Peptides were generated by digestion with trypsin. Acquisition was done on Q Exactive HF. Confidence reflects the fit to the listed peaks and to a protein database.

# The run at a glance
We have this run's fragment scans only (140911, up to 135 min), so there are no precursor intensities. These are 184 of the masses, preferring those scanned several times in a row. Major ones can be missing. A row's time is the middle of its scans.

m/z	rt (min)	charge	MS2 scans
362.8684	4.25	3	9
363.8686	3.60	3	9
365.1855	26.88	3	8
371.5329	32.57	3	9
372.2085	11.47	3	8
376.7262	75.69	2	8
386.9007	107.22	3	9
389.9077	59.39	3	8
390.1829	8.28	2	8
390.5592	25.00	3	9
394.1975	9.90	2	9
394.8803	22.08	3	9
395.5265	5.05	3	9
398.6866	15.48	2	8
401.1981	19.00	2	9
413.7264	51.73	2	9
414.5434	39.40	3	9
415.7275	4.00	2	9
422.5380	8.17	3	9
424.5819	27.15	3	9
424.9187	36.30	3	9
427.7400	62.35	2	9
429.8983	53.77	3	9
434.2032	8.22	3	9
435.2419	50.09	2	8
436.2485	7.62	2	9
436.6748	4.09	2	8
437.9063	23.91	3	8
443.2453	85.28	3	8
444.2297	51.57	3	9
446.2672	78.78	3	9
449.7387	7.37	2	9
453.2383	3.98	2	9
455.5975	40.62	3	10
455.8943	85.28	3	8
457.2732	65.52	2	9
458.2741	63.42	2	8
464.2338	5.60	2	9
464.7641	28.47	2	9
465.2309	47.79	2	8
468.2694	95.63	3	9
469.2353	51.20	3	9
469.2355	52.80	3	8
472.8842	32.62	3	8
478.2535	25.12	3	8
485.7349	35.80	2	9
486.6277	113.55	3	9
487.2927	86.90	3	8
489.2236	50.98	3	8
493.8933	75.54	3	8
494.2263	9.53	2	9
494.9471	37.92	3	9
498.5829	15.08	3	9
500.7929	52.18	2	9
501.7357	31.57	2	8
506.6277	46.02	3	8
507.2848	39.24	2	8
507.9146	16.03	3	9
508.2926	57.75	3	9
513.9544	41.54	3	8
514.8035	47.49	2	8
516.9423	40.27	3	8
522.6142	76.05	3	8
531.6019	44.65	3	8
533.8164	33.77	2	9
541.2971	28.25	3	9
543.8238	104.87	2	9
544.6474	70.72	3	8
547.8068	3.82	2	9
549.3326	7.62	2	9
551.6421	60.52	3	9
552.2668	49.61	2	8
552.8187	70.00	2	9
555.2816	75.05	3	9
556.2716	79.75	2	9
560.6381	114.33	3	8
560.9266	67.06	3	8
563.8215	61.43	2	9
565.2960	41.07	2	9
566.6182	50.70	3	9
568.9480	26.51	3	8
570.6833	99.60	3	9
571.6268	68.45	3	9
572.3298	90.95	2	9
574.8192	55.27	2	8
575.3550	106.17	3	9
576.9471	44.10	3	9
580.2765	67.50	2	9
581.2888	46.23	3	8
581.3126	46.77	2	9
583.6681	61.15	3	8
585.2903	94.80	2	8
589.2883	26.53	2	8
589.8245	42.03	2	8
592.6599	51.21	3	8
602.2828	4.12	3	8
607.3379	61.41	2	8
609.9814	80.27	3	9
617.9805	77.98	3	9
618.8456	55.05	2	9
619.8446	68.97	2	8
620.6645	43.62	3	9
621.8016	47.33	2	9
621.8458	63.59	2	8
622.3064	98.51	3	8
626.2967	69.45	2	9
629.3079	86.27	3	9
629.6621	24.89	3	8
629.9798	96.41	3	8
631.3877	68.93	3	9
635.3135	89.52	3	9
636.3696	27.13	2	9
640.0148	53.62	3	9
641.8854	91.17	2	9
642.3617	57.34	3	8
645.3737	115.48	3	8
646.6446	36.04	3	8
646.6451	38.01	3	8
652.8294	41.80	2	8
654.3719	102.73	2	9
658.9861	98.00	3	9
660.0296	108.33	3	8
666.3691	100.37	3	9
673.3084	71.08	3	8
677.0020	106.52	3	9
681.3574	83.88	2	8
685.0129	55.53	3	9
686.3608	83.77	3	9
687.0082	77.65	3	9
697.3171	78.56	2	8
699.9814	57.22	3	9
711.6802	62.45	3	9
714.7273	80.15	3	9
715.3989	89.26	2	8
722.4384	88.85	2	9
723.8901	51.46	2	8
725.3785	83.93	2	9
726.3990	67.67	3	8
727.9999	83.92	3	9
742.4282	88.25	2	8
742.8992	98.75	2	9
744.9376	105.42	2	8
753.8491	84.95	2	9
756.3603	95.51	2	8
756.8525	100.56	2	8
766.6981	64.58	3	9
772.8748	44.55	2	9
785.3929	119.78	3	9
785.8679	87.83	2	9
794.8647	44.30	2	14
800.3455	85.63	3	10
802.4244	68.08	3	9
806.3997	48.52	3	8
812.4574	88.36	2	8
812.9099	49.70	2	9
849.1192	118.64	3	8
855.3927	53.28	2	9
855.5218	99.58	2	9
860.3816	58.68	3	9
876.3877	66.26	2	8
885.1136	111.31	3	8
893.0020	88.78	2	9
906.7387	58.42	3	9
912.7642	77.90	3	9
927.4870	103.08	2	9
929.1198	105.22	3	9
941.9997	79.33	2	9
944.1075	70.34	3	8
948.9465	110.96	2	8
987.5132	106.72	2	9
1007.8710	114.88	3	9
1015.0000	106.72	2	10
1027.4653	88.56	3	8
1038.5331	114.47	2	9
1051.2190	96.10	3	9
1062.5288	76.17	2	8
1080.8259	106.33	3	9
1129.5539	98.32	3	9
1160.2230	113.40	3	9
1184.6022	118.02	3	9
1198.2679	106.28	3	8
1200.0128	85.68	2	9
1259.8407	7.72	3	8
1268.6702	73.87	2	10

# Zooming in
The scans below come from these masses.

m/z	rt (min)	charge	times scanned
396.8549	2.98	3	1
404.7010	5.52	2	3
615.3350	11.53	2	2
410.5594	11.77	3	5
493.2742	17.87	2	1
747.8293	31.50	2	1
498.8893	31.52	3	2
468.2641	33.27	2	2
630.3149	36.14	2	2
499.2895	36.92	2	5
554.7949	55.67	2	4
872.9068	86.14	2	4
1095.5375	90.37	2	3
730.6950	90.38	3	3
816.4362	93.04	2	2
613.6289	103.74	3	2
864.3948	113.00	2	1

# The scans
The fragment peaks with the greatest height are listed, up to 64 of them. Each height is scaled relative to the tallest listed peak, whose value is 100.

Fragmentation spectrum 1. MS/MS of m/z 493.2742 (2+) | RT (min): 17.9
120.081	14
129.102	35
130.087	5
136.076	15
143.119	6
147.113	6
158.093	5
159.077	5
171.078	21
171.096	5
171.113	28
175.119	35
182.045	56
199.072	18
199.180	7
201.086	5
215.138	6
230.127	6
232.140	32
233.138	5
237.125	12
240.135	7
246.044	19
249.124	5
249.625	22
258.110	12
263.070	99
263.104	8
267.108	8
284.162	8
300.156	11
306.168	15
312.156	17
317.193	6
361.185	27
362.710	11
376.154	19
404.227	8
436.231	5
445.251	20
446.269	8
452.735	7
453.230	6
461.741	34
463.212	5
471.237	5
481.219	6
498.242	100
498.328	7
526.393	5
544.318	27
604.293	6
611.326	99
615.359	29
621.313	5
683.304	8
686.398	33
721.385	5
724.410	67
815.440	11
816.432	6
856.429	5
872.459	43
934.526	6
Best match: LGEAAVQAAR
Match confidence: 99%
Lower-ranked matches: none found
Fragment assignments:
143.119,a(2)
158.093,y(1)-NH3
171.113,b(2)
175.119,y(1)
258.110,int. GEA
300.156,b(3)
317.193,y(3)
445.251,y(4)
544.318,y(5)
615.359,y(6)
686.398,y(7)
815.440,y(8)
872.459,y(9)

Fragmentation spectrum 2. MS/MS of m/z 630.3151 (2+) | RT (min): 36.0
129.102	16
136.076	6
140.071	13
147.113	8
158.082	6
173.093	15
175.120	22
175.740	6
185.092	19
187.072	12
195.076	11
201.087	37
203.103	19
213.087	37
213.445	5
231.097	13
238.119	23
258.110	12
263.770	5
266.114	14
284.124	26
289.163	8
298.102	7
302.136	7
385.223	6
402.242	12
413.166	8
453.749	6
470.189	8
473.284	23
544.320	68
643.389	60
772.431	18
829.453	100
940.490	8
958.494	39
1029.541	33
Best match: ETAEGEVAALNR
Match confidence: 99%
Lower-ranked matches: none found
Fragment assignments:
173.093,int. TA
175.120,y(1)
187.072,int. EG
201.087,int. AE
203.103,a(2)
213.087,b(2)-H2O
231.097,b(2)
258.110,int. AEG
284.124,b(3)-H2O
289.163,y(2)
302.136,b(3)
385.223,y(3)-NH3
402.242,y(3)
413.166,b(4)-H2O
470.189,b(5)-H2O
473.284,y(4)
544.320,y(5)
643.389,y(6)
772.431,y(7)
829.453,y(8)
940.490,y(9)-H2O
958.494,y(9)
1029.541,y(10)

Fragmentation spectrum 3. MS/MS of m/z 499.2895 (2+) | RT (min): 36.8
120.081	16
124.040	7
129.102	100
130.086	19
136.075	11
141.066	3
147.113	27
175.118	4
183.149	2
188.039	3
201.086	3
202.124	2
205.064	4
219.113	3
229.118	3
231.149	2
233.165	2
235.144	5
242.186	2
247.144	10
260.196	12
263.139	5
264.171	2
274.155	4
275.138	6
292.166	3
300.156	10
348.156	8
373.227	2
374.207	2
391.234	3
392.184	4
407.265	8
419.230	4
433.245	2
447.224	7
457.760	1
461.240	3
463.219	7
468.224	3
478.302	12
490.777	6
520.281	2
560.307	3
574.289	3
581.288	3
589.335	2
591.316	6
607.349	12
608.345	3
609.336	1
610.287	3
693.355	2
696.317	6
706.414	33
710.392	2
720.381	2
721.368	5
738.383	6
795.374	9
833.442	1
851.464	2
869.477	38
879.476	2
Best match: KYVEAFLK
Match confidence: 99%
Lower-ranked matches: none found
Fragment assignments:
120.081,immonium F
129.102,y(1)-H2O
130.086,y(1)-NH3
136.075,immonium Y
147.113,y(1)
201.086,int. EA
219.113,int. AF
229.118,int. VE
235.144,int. YV-CO
242.186,y(2)-H2O
260.196,y(2)
263.139,int. YV
264.171,a(2)
274.155,b(2)-H2O
275.138,b(2)-NH3
292.166,b(2)
300.156,int. VEA
348.156,int. EAF
373.227,b(3)-H2O
374.207,b(3)-NH3
391.234,b(3)
392.184,int. YVE
407.265,y(3)
447.224,int. VEAF
461.240,int. EAFL
463.219,int. YVEA
478.302,y(4)
490.777,precursor-NH3++
520.281,b(4)
574.289,b(5)-NH3
589.335,y(5)-H2O
591.316,b(5)
607.349,y(5)
706.414,y(6)
710.392,a(6)
738.383,b(6)
851.464,b(7)
869.477,y(7)

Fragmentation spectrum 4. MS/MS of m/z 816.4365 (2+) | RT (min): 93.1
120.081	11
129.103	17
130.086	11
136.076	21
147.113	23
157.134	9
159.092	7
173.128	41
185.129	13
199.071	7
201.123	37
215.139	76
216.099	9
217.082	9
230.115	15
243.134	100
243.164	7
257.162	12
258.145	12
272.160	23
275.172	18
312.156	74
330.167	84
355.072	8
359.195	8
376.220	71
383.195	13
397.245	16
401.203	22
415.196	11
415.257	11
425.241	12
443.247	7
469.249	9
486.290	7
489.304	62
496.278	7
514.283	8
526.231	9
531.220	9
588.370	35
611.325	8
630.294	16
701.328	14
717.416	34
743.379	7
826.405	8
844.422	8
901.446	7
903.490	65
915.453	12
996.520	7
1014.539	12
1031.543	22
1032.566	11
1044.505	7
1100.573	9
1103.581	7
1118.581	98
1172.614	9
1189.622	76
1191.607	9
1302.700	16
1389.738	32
Best match: LESLASQWEVLTQK
Match confidence: 99%
Lower-ranked matches: none found
Fragment assignments:
129.103,y(1)-H2O
130.086,y(1)-NH3
147.113,y(1)
157.134,int. LA-CO
159.092,immonium W
173.128,int. SL-CO
185.129,int. LA
199.071,int. ES-H2O
201.123,int. SL
215.139,a(2)
216.099,int. SQ
217.082,int. ES
230.115,int. TQ
243.134,b(2)
257.162,y(2)-H2O
258.145,y(2)-NH3
272.160,int. SLA
275.172,y(2)
312.156,b(3)-H2O
330.167,b(3)
359.195,y(3)-NH3
376.220,y(3)
401.203,int. ESLA
415.196,int. WEV
415.257,a(4)
425.241,b(4)-H2O
443.247,b(4)
486.290,a(5)
489.304,y(4)
496.278,b(5)-H2O
514.283,b(5)
531.220,int. SQWE
588.370,y(5)
717.416,y(6)
903.490,y(7)
915.453,b(8)
1014.539,y(8)-NH3
1031.543,y(8)
1044.505,b(9)
1100.573,y(9)-H2O
1118.581,y(9)
1172.614,y(10)-NH3
1189.622,y(10)
1302.700,y(11)
1389.738,y(12)

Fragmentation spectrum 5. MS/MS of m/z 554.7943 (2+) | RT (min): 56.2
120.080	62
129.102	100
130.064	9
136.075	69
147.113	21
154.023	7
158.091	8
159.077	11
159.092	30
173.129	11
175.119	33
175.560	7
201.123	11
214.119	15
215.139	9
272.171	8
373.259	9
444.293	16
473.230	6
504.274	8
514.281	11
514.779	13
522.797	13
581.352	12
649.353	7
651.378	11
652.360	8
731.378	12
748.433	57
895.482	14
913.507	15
Best match: no reliable match

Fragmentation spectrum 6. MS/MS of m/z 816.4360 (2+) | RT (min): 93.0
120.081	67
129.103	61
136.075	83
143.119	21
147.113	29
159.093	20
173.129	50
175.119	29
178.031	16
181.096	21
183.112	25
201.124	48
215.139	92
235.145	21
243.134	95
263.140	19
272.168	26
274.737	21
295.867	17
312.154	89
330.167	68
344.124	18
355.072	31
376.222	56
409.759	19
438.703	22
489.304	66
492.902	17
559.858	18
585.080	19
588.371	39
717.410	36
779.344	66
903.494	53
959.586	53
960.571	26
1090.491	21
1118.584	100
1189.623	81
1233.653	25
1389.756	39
Same precursor as scan 4 and at about the same time. The peaks in common include scan 4's y(1), y(3), y(4), y(5), y(6), y(7), y(9) and y(10).
Best match: LESLASQWEVLTQK
Match confidence: 99%
Lower-ranked matches: none found
Fragment assignments:
129.103,y(1)-H2O
147.113,y(1)
159.093,immonium W
173.129,int. SL-CO
183.112,int. SL-H2O
201.124,int. SL
215.139,a(2)
243.134,b(2)
312.154,b(3)-H2O
330.167,b(3)
376.222,y(3)
489.304,y(4)
588.371,y(5)
717.410,y(6)
903.494,y(7)
1118.584,y(9)
1189.623,y(10)

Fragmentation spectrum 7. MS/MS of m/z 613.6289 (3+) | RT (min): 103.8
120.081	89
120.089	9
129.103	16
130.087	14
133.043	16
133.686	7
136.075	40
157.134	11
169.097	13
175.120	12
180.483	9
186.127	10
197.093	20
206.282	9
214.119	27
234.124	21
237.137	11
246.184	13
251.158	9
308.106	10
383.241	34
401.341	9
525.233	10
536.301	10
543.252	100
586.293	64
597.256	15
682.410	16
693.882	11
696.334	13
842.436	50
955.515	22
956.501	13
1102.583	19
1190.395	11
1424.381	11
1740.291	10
Best match: VNFSEC[Carbamidomethyl]FIC[Carbamidomethyl]WIHVK
Match confidence: 99%
Lower-ranked matches: none found
Fragment assignments:
120.081,immonium F
129.103,y(1)-H2O
130.087,y(1)-NH3
133.043,immonium C(cam)
186.127,a(2)
197.093,b(2)-NH3
214.119,b(2)
237.137,int. HV
246.184,y(2)
308.106,int. C[Carbamidomethyl]F
383.241,y(3)
536.301,int. WIHV
682.410,y(5)
696.334,y(10)++
842.436,y(6)
955.515,y(7)
1102.583,y(8)

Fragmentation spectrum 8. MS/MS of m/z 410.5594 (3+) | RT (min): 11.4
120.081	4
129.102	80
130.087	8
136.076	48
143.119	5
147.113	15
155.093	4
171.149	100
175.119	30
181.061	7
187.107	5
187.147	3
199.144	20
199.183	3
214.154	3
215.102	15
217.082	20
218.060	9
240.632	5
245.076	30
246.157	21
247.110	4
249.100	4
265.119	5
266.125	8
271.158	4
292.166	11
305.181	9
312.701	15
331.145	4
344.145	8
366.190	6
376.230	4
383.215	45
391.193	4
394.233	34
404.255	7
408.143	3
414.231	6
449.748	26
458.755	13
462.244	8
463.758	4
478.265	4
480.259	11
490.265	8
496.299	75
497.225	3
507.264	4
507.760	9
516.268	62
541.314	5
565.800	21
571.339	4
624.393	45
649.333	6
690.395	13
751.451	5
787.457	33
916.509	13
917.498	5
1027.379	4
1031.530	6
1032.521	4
Best match: VVDEYKLHAR
Match confidence: 99%
Lower-ranked matches: none found
Fragment assignments:
136.076,immonium Y
171.149,a(2)
175.119,y(1)
187.107,int. VD-CO
199.144,b(2)
215.102,int. VD
217.082,int. DE-CO
245.076,int. DE
246.157,y(2)
292.166,int. YK
312.701,y(5)++
344.145,int. VDE
366.190,y(3)-NH3
383.215,y(3)
394.233,y(6)++
408.143,int. DEY
449.748,y(7)-H2O++
458.755,y(7)++
496.299,y(4)
507.264,y(8)-H2O++
516.268,y(8)++
565.800,y(9)++
624.393,y(5)
787.457,y(6)
916.509,y(7)
1031.530,y(8)

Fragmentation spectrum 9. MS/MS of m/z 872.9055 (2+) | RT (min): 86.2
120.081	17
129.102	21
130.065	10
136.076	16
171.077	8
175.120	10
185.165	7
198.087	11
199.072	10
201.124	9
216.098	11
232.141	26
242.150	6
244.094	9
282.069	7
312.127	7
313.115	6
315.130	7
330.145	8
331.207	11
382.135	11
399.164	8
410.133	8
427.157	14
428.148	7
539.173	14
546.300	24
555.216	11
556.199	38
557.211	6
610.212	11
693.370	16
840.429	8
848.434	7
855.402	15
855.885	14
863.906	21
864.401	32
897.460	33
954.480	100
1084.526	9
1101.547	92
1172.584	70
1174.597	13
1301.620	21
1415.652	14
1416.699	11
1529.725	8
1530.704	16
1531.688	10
Best match: QSNNEAFGGFFSQVGR
Match confidence: 99%
Lower-ranked matches: none found
Fragment assignments:
120.081,immonium F
175.120,y(1)
198.087,b(2)-H2O
199.072,b(2)-NH3
216.098,b(2)
232.141,y(2)
244.094,int. NE
312.127,b(3)-H2O
313.115,b(3)-NH3
315.130,int. NEA
330.145,b(3)
331.207,y(3)
427.157,b(4)-NH3
546.300,y(5)
555.216,b(5)-H2O
556.199,b(5)-NH3
693.370,y(6)
840.429,y(7)
863.906,precursor-H2O++
864.401,precursor-NH3++
897.460,y(8)
954.480,y(9)
1084.526,y(10)-NH3
1101.547,y(10)
1172.584,y(11)
1301.620,y(12)
1415.652,y(13)
1529.725,y(14)

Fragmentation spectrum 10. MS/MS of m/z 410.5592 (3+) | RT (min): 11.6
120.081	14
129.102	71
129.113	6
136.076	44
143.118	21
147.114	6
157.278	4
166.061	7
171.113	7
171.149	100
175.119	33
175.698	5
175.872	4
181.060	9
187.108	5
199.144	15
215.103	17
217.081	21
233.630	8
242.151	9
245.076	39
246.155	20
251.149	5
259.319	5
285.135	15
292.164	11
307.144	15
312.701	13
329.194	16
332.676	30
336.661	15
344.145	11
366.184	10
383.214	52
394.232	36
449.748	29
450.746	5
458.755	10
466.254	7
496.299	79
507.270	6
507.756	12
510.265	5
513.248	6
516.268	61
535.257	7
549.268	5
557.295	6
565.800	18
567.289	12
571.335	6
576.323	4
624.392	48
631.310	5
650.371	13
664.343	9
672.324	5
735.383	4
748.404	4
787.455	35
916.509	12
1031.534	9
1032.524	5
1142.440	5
Same precursor as scan 8 and at about the same time. Recurring here: scan 8's y(5)++, y(6), y(6)++, y(7), y(7)++, y(8), y(8)++ and y(9)++.
Best match: VVDEYKLHAR
Match confidence: 99%
Lower-ranked matches: none found
Fragment assignments:
129.113,immonium R
136.076,immonium Y
171.149,a(2)
175.119,y(1)
187.108,int. VD-CO
199.144,b(2)
215.103,int. VD
217.081,int. DE-CO
245.076,int. DE
246.155,y(2)
251.149,int. LH
292.164,int. YK
312.701,y(5)++
344.145,int. VDE
366.184,y(3)-NH3
383.214,y(3)
394.232,y(6)++
449.748,y(7)-H2O++
458.755,y(7)++
496.299,y(4)
507.270,y(8)-H2O++
507.756,y(8)-NH3++
516.268,y(8)++
557.295,y(9)-NH3++
565.800,y(9)++
624.392,y(5)
787.455,y(6)
916.509,y(7)
1031.534,y(8)

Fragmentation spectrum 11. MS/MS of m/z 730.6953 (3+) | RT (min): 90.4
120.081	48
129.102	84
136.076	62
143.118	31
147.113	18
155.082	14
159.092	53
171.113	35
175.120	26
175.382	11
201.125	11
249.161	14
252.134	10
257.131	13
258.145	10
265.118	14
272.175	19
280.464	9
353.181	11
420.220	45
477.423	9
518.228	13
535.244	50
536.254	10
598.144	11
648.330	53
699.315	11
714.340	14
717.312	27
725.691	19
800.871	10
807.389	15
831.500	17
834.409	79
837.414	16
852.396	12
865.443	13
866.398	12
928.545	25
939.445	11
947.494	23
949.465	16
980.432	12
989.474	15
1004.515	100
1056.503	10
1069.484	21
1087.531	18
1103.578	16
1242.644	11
Best match: VASEDSGAPTATVGLWIDTGSR
Match confidence: 99%
Lower-ranked matches: none found
Fragment assignments:
143.118,a(2)
159.092,immonium W
171.113,b(2)
175.120,y(1)
201.125,int. TV
258.145,b(3)
420.220,y(4)
535.244,y(5)
648.330,y(6)
834.409,y(7)
947.494,y(8)
1004.515,y(9)
1069.484,b(12)-H2O
1103.578,y(10)

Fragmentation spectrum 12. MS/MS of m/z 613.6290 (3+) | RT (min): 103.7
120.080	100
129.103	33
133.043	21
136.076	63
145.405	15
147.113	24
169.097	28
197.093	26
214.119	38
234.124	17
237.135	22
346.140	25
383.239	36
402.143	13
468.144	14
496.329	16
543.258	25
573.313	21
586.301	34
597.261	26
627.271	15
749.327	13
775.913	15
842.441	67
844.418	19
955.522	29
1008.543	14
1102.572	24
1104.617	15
Same precursor as scan 7 and at about the same time. The peaks in common include that scan's b(2), y(3), y(6), y(7) and y(8).
Best match: VNFSEC[Carbamidomethyl]FIC[Carbamidomethyl]WIHVK
Match confidence: 99%
Lower-ranked matches: none found
Fragment assignments:
120.080,immonium F
129.103,y(1)-H2O
133.043,immonium C(cam)
147.113,y(1)
197.093,b(2)-NH3
214.119,b(2)
237.135,int. HV
383.239,y(3)
496.329,y(4)
597.261,int. C[Carbamidomethyl]WIH
842.441,y(6)
955.522,y(7)
1102.572,y(8)

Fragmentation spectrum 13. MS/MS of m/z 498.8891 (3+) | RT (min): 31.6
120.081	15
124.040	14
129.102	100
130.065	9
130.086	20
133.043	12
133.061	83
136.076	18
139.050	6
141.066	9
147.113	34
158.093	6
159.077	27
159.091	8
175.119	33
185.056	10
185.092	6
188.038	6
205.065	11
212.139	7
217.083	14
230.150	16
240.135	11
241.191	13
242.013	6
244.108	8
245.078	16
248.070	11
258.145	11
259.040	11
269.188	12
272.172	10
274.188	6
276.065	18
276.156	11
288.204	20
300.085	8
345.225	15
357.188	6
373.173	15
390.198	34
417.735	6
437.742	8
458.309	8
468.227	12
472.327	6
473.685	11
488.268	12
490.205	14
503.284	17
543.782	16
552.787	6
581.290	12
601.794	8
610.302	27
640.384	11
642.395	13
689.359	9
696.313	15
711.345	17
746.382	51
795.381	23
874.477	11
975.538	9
Best match: DC[Carbamidomethyl]DETKGWINEK
Match confidence: 99%
Lower-ranked matches: none found
Fragment assignments:
129.102,y(1)-H2O
130.086,y(1)-NH3
133.043,immonium C(cam)
147.113,y(1)
159.091,immonium W
248.070,a(2)
258.145,y(2)-H2O
276.065,b(2)
276.156,y(2)
373.173,y(3)-NH3
390.198,y(3)
437.742,y(7)++
488.268,y(8)++
503.284,y(4)
543.782,y(9)-H2O++
552.787,y(9)++
601.794,y(10)-NH3++
610.302,y(10)++
689.359,y(5)
746.382,y(6)
874.477,y(7)

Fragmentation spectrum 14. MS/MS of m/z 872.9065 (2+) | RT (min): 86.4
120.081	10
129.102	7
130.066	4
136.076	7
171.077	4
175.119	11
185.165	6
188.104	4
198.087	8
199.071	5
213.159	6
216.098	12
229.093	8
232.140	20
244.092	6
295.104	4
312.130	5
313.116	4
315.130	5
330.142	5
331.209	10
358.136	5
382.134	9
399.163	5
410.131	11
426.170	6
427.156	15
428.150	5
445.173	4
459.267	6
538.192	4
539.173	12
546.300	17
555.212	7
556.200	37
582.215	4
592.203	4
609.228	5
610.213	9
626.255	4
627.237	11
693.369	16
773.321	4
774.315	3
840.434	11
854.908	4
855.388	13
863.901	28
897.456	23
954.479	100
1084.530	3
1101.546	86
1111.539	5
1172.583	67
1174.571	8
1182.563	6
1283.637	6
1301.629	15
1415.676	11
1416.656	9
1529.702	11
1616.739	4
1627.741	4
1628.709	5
Same precursor as scan 9 and at about the same time. Shared peaks include scan 9's y(7), y(8), y(9), y(10), y(11), y(12), y(13) and y(14).
Best match: QSNNEAFGGFFSQVGR
Match confidence: 99%
Lower-ranked matches: none found
Fragment assignments:
120.081,immonium F
175.119,y(1)
188.104,a(2)
198.087,b(2)-H2O
199.071,b(2)-NH3
216.098,b(2)
229.093,int. NN
232.140,y(2)
244.092,int. NE
312.130,b(3)-H2O
313.116,b(3)-NH3
315.130,int. NEA
330.142,b(3)
331.209,y(3)
358.136,int. NNE
426.170,b(4)-H2O
427.156,b(4)-NH3
459.267,y(4)
546.300,y(5)
555.212,b(5)-H2O
556.200,b(5)-NH3
626.255,b(6)-H2O
627.237,b(6)-NH3
693.369,y(6)
773.321,b(7)-H2O
840.434,y(7)
863.901,precursor-H2O++
897.456,y(8)
954.479,y(9)
1084.530,y(10)-NH3
1101.546,y(10)
1172.583,y(11)
1301.629,y(12)
1415.676,y(13)
1529.702,y(14)
1616.739,y(15)

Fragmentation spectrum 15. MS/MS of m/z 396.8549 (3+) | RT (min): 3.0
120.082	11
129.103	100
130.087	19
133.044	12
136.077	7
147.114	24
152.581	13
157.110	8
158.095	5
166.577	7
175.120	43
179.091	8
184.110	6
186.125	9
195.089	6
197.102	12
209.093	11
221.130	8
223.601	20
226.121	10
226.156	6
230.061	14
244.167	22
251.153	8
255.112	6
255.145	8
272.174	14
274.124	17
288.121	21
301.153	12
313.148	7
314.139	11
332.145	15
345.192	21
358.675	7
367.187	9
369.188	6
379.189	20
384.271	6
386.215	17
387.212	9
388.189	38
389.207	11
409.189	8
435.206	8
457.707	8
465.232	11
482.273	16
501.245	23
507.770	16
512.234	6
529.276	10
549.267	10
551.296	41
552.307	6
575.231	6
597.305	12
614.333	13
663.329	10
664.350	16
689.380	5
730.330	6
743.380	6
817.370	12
Best match: HGHNELDNPR
Match confidence: 99%
Lower-ranked matches: none found
Fragment assignments:
157.110,y(1)-H2O
158.095,y(1)-NH3
166.577,b(3)++
175.120,y(1)
195.089,b(2)
223.601,b(4)++
255.145,y(2)-NH3
272.174,y(2)
288.121,b(5)++
314.139,b(3)-H2O
332.145,b(3)
369.188,y(3)-NH3
386.215,y(3)
501.245,y(4)
575.231,b(5)
597.305,y(5)-NH3
614.333,y(5)
743.380,y(6)

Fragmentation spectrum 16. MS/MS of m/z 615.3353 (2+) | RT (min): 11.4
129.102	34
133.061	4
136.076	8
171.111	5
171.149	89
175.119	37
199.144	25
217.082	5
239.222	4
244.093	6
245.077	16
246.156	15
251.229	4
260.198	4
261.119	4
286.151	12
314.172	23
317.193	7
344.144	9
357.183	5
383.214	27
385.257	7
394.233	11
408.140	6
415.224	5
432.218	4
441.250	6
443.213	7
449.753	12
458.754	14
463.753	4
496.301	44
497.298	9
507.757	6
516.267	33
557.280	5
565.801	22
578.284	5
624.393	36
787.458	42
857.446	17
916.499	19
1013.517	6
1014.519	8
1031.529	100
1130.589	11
The same neutral mass as scan 10, at another charge and at about the same time. Shared peaks include scan 10's y(5), y(6), y(6)++, y(7), y(7)++, y(8), y(8)++ and y(9)++.
Best match: VVDEYKLHAR
Match confidence: 99%
Lower-ranked matches: none found
Fragment assignments:
136.076,immonium Y
171.149,a(2)
175.119,y(1)
199.144,b(2)
217.082,int. DE-CO
245.077,int. DE
246.156,y(2)
314.172,b(3)
344.144,int. VDE
383.214,y(3)
394.233,y(6)++
408.140,int. DEY
415.224,b(7)-H2O++
443.213,b(4)
449.753,y(7)-H2O++
458.754,y(7)++
496.301,y(4)
507.757,y(8)-NH3++
516.267,y(8)++
565.801,y(9)++
624.393,y(5)
787.458,y(6)
916.499,y(7)
1013.517,y(8)-H2O
1031.529,y(8)
1130.589,y(9)

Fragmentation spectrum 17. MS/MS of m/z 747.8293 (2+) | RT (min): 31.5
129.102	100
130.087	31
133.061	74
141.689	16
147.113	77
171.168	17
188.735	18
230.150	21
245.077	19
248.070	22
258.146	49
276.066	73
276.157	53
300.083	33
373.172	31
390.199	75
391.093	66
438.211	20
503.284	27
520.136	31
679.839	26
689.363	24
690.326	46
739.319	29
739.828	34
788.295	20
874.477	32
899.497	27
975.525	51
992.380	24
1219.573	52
The same neutral mass as scan 13, at another charge and at about the same time. Shared peaks include scan 13's b(2), y(1), y(2), y(3), y(4), y(5) and y(7).
Best match: DC[Carbamidomethyl]DETKGWINEK
Match confidence: 99%
Lower-ranked matches: none found
Fragment assignments:
129.102,y(1)-H2O
130.087,y(1)-NH3
147.113,y(1)
230.150,int. TK
245.077,int. DE
248.070,a(2)
258.146,y(2)-H2O
276.066,b(2)
276.157,y(2)
373.172,y(3)-NH3
390.199,y(3)
391.093,b(3)
503.284,y(4)
520.136,b(4)
689.363,y(5)
739.319,precursor-NH3++
788.295,b(7)-H2O
874.477,y(7)
975.525,y(8)
992.380,b(8)

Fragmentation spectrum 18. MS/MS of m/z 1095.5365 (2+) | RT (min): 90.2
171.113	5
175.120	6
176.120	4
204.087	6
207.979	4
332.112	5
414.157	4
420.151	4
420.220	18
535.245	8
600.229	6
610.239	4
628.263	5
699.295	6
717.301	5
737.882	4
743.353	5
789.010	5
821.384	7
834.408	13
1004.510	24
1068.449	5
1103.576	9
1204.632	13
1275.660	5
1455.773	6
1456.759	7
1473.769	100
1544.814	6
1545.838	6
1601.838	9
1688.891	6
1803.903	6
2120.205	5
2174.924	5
Same neutral mass as scan 11, at another charge and at about the same time. Recurring here: scan 11's b(2), y(1), y(4), y(5), y(7), y(9) and y(10).
Best match: VASEDSGAPTATVGLWIDTGSR
Match confidence: 99%
Lower-ranked matches: none found
Fragment assignments:
171.113,b(2)
175.120,y(1)
332.112,int. SED
420.220,y(4)
535.245,y(5)
628.263,b(7)-H2O
699.295,b(8)-H2O
717.301,b(8)
834.408,y(7)
1004.510,y(9)
1103.576,y(10)
1204.632,y(11)
1275.660,y(12)
1455.773,y(14)-H2O
1456.759,y(14)-NH3
1473.769,y(14)
1544.814,y(15)
1601.838,y(16)
1688.891,y(17)
1803.903,y(18)

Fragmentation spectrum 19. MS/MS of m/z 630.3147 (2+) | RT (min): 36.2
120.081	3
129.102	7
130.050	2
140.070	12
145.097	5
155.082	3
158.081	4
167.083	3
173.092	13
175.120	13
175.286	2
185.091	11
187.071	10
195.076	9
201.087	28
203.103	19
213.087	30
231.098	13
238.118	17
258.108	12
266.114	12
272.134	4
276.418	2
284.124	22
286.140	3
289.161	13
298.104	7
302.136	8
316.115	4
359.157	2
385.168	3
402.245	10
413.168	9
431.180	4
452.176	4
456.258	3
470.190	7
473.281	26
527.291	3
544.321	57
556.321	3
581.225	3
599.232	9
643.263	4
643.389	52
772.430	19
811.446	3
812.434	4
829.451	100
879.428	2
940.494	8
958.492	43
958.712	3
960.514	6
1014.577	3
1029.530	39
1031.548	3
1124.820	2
The same precursor as scan 2 and at about the same time. Shared peaks include scan 2's y(3), y(4), y(5), y(6), y(7), y(8), y(9) and y(10).
Best match: ETAEGEVAALNR
Match confidence: 99%
Lower-ranked matches: none found
Fragment assignments:
145.097,int. TA-CO
155.082,int. TA-H2O
173.092,int. TA
175.120,y(1)
187.071,int. EG
201.087,int. AE
203.103,a(2)
213.087,b(2)-H2O
231.098,b(2)
258.108,int. AEG
272.134,y(2)-NH3
284.124,b(3)-H2O
286.140,int. GEV
289.161,y(2)
298.104,int. EGE-H2O
302.136,b(3)
316.115,int. EGE
359.157,int. TAEG
402.245,y(3)
413.168,b(4)-H2O
431.180,b(4)
456.258,y(4)-NH3
470.190,b(5)-H2O
473.281,y(4)
527.291,y(5)-NH3
544.321,y(5)
599.232,b(6)-H2O
643.389,y(6)
772.430,y(7)
811.446,y(8)-H2O
812.434,y(8)-NH3
829.451,y(8)
940.494,y(9)-H2O
958.492,y(9)
1029.530,y(10)

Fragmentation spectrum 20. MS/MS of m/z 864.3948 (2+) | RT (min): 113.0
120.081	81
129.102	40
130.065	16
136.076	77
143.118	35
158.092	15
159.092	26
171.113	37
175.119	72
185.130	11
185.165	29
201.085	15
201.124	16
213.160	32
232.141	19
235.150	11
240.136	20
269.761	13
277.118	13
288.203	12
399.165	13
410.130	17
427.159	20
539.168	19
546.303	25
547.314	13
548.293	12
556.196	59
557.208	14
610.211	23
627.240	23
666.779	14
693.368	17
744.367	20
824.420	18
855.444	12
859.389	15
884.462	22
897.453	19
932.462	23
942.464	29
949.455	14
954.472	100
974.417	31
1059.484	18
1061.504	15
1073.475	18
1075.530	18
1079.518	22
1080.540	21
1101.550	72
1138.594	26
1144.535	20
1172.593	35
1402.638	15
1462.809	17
Compared with scan 9, this peptide measures about 17.02 Da lighter. Recurring here: scan 9's y(1), y(2), y(5), y(6), y(8), y(9), y(10) and y(11).
Best match: [Gln->pyro-Glu]-QSNNEAFGGFFSQVGR
Match confidence: 99%
Lower-ranked matches: none found
Fragment assignments:
120.081,immonium F
158.092,y(1)-NH3
175.119,y(1)
201.085,int. EA
232.141,y(2)
399.165,a(4)
410.130,b(4)-NH3
427.159,b(4)
539.168,b(5)-NH3
546.303,y(5)
556.196,b(5)
610.211,b(6)-NH3
627.240,b(6)
693.368,y(6)
897.453,y(8)
954.472,y(9)
1101.550,y(10)
1172.593,y(11)

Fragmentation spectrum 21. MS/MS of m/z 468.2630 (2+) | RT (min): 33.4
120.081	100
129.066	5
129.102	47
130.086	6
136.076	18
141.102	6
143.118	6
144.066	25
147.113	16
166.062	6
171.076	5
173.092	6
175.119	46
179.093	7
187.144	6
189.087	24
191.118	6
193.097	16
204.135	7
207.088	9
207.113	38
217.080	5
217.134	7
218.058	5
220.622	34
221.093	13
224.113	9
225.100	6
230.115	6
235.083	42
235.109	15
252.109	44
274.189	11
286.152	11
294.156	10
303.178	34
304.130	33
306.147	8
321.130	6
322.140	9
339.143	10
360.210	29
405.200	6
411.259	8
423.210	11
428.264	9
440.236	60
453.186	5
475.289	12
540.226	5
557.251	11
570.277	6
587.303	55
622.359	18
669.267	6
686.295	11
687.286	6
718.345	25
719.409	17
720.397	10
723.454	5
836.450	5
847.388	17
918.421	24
Best match: unidentified

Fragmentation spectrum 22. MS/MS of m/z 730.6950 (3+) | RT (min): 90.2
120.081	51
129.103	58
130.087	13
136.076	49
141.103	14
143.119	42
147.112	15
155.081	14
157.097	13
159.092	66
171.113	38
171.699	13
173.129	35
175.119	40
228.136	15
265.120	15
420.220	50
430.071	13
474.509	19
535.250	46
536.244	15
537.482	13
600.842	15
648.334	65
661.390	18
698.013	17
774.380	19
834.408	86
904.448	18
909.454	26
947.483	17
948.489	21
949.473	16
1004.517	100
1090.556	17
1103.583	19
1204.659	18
Same precursor as scan 11 and at about the same time. Recurring here: that scan's y(1), y(4), y(5), y(6), y(7), y(8), y(9) and y(10).
Best match: VASEDSGAPTATVGLWIDTGSR
Match confidence: 90%
Lower-ranked matches: none found
Fragment assignments:
129.103,int. VG-CO
143.119,a(2)
157.097,int. VG
159.092,immonium W
171.113,b(2)
175.119,y(1)
420.220,y(4)
535.250,y(5)
648.334,y(6)
834.408,y(7)
947.483,y(8)
1004.517,y(9)
1103.583,y(10)

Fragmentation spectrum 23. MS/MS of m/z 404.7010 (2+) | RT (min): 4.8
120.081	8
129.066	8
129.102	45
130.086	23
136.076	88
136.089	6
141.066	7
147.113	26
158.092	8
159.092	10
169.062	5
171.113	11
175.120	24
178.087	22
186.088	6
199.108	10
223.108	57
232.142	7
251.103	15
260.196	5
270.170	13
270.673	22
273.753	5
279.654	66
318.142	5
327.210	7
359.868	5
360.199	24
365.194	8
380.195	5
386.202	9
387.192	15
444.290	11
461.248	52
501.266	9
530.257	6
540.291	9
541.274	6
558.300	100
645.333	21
Best match: YSPTQGR
Match confidence: 98%
Lower-ranked matches: none found
Fragment assignments:
136.076,immonium Y
158.092,y(1)-NH3
171.113,int. PT-CO
175.120,y(1)
186.088,int. QG
199.108,int. PT
223.108,a(2)
232.142,y(2)
251.103,b(2)
279.654,y(5)++
360.199,y(3)
461.248,y(4)
540.291,y(5)-H2O
541.274,y(5)-NH3
558.300,y(5)
645.333,y(6)

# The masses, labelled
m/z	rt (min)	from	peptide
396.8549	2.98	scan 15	HGHNELDNPR
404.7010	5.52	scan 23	YSPTQGR
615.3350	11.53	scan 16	VVDEYKLHAR
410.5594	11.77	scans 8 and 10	VVDEYKLHAR
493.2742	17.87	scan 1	LGEAAVQAAR
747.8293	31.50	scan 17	DC[Carbamidomethyl]DETKGWINEK
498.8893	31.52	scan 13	DC[Carbamidomethyl]DETKGWINEK
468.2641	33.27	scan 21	unlabelled
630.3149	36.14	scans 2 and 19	ETAEGEVAALNR
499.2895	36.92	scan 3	KYVEAFLK
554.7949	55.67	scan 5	unlabelled
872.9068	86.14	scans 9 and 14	QSNNEAFGGFFSQVGR
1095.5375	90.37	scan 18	VASEDSGAPTATVGLWIDTGSR
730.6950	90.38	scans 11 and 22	VASEDSGAPTATVGLWIDTGSR
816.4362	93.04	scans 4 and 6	LESLASQWEVLTQK
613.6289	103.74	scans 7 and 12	VNFSEC[Carbamidomethyl]FIC[Carbamidomethyl]WIHVK
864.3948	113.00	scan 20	[Gln->pyro-Glu]-QSNNEAFGGFFSQVGR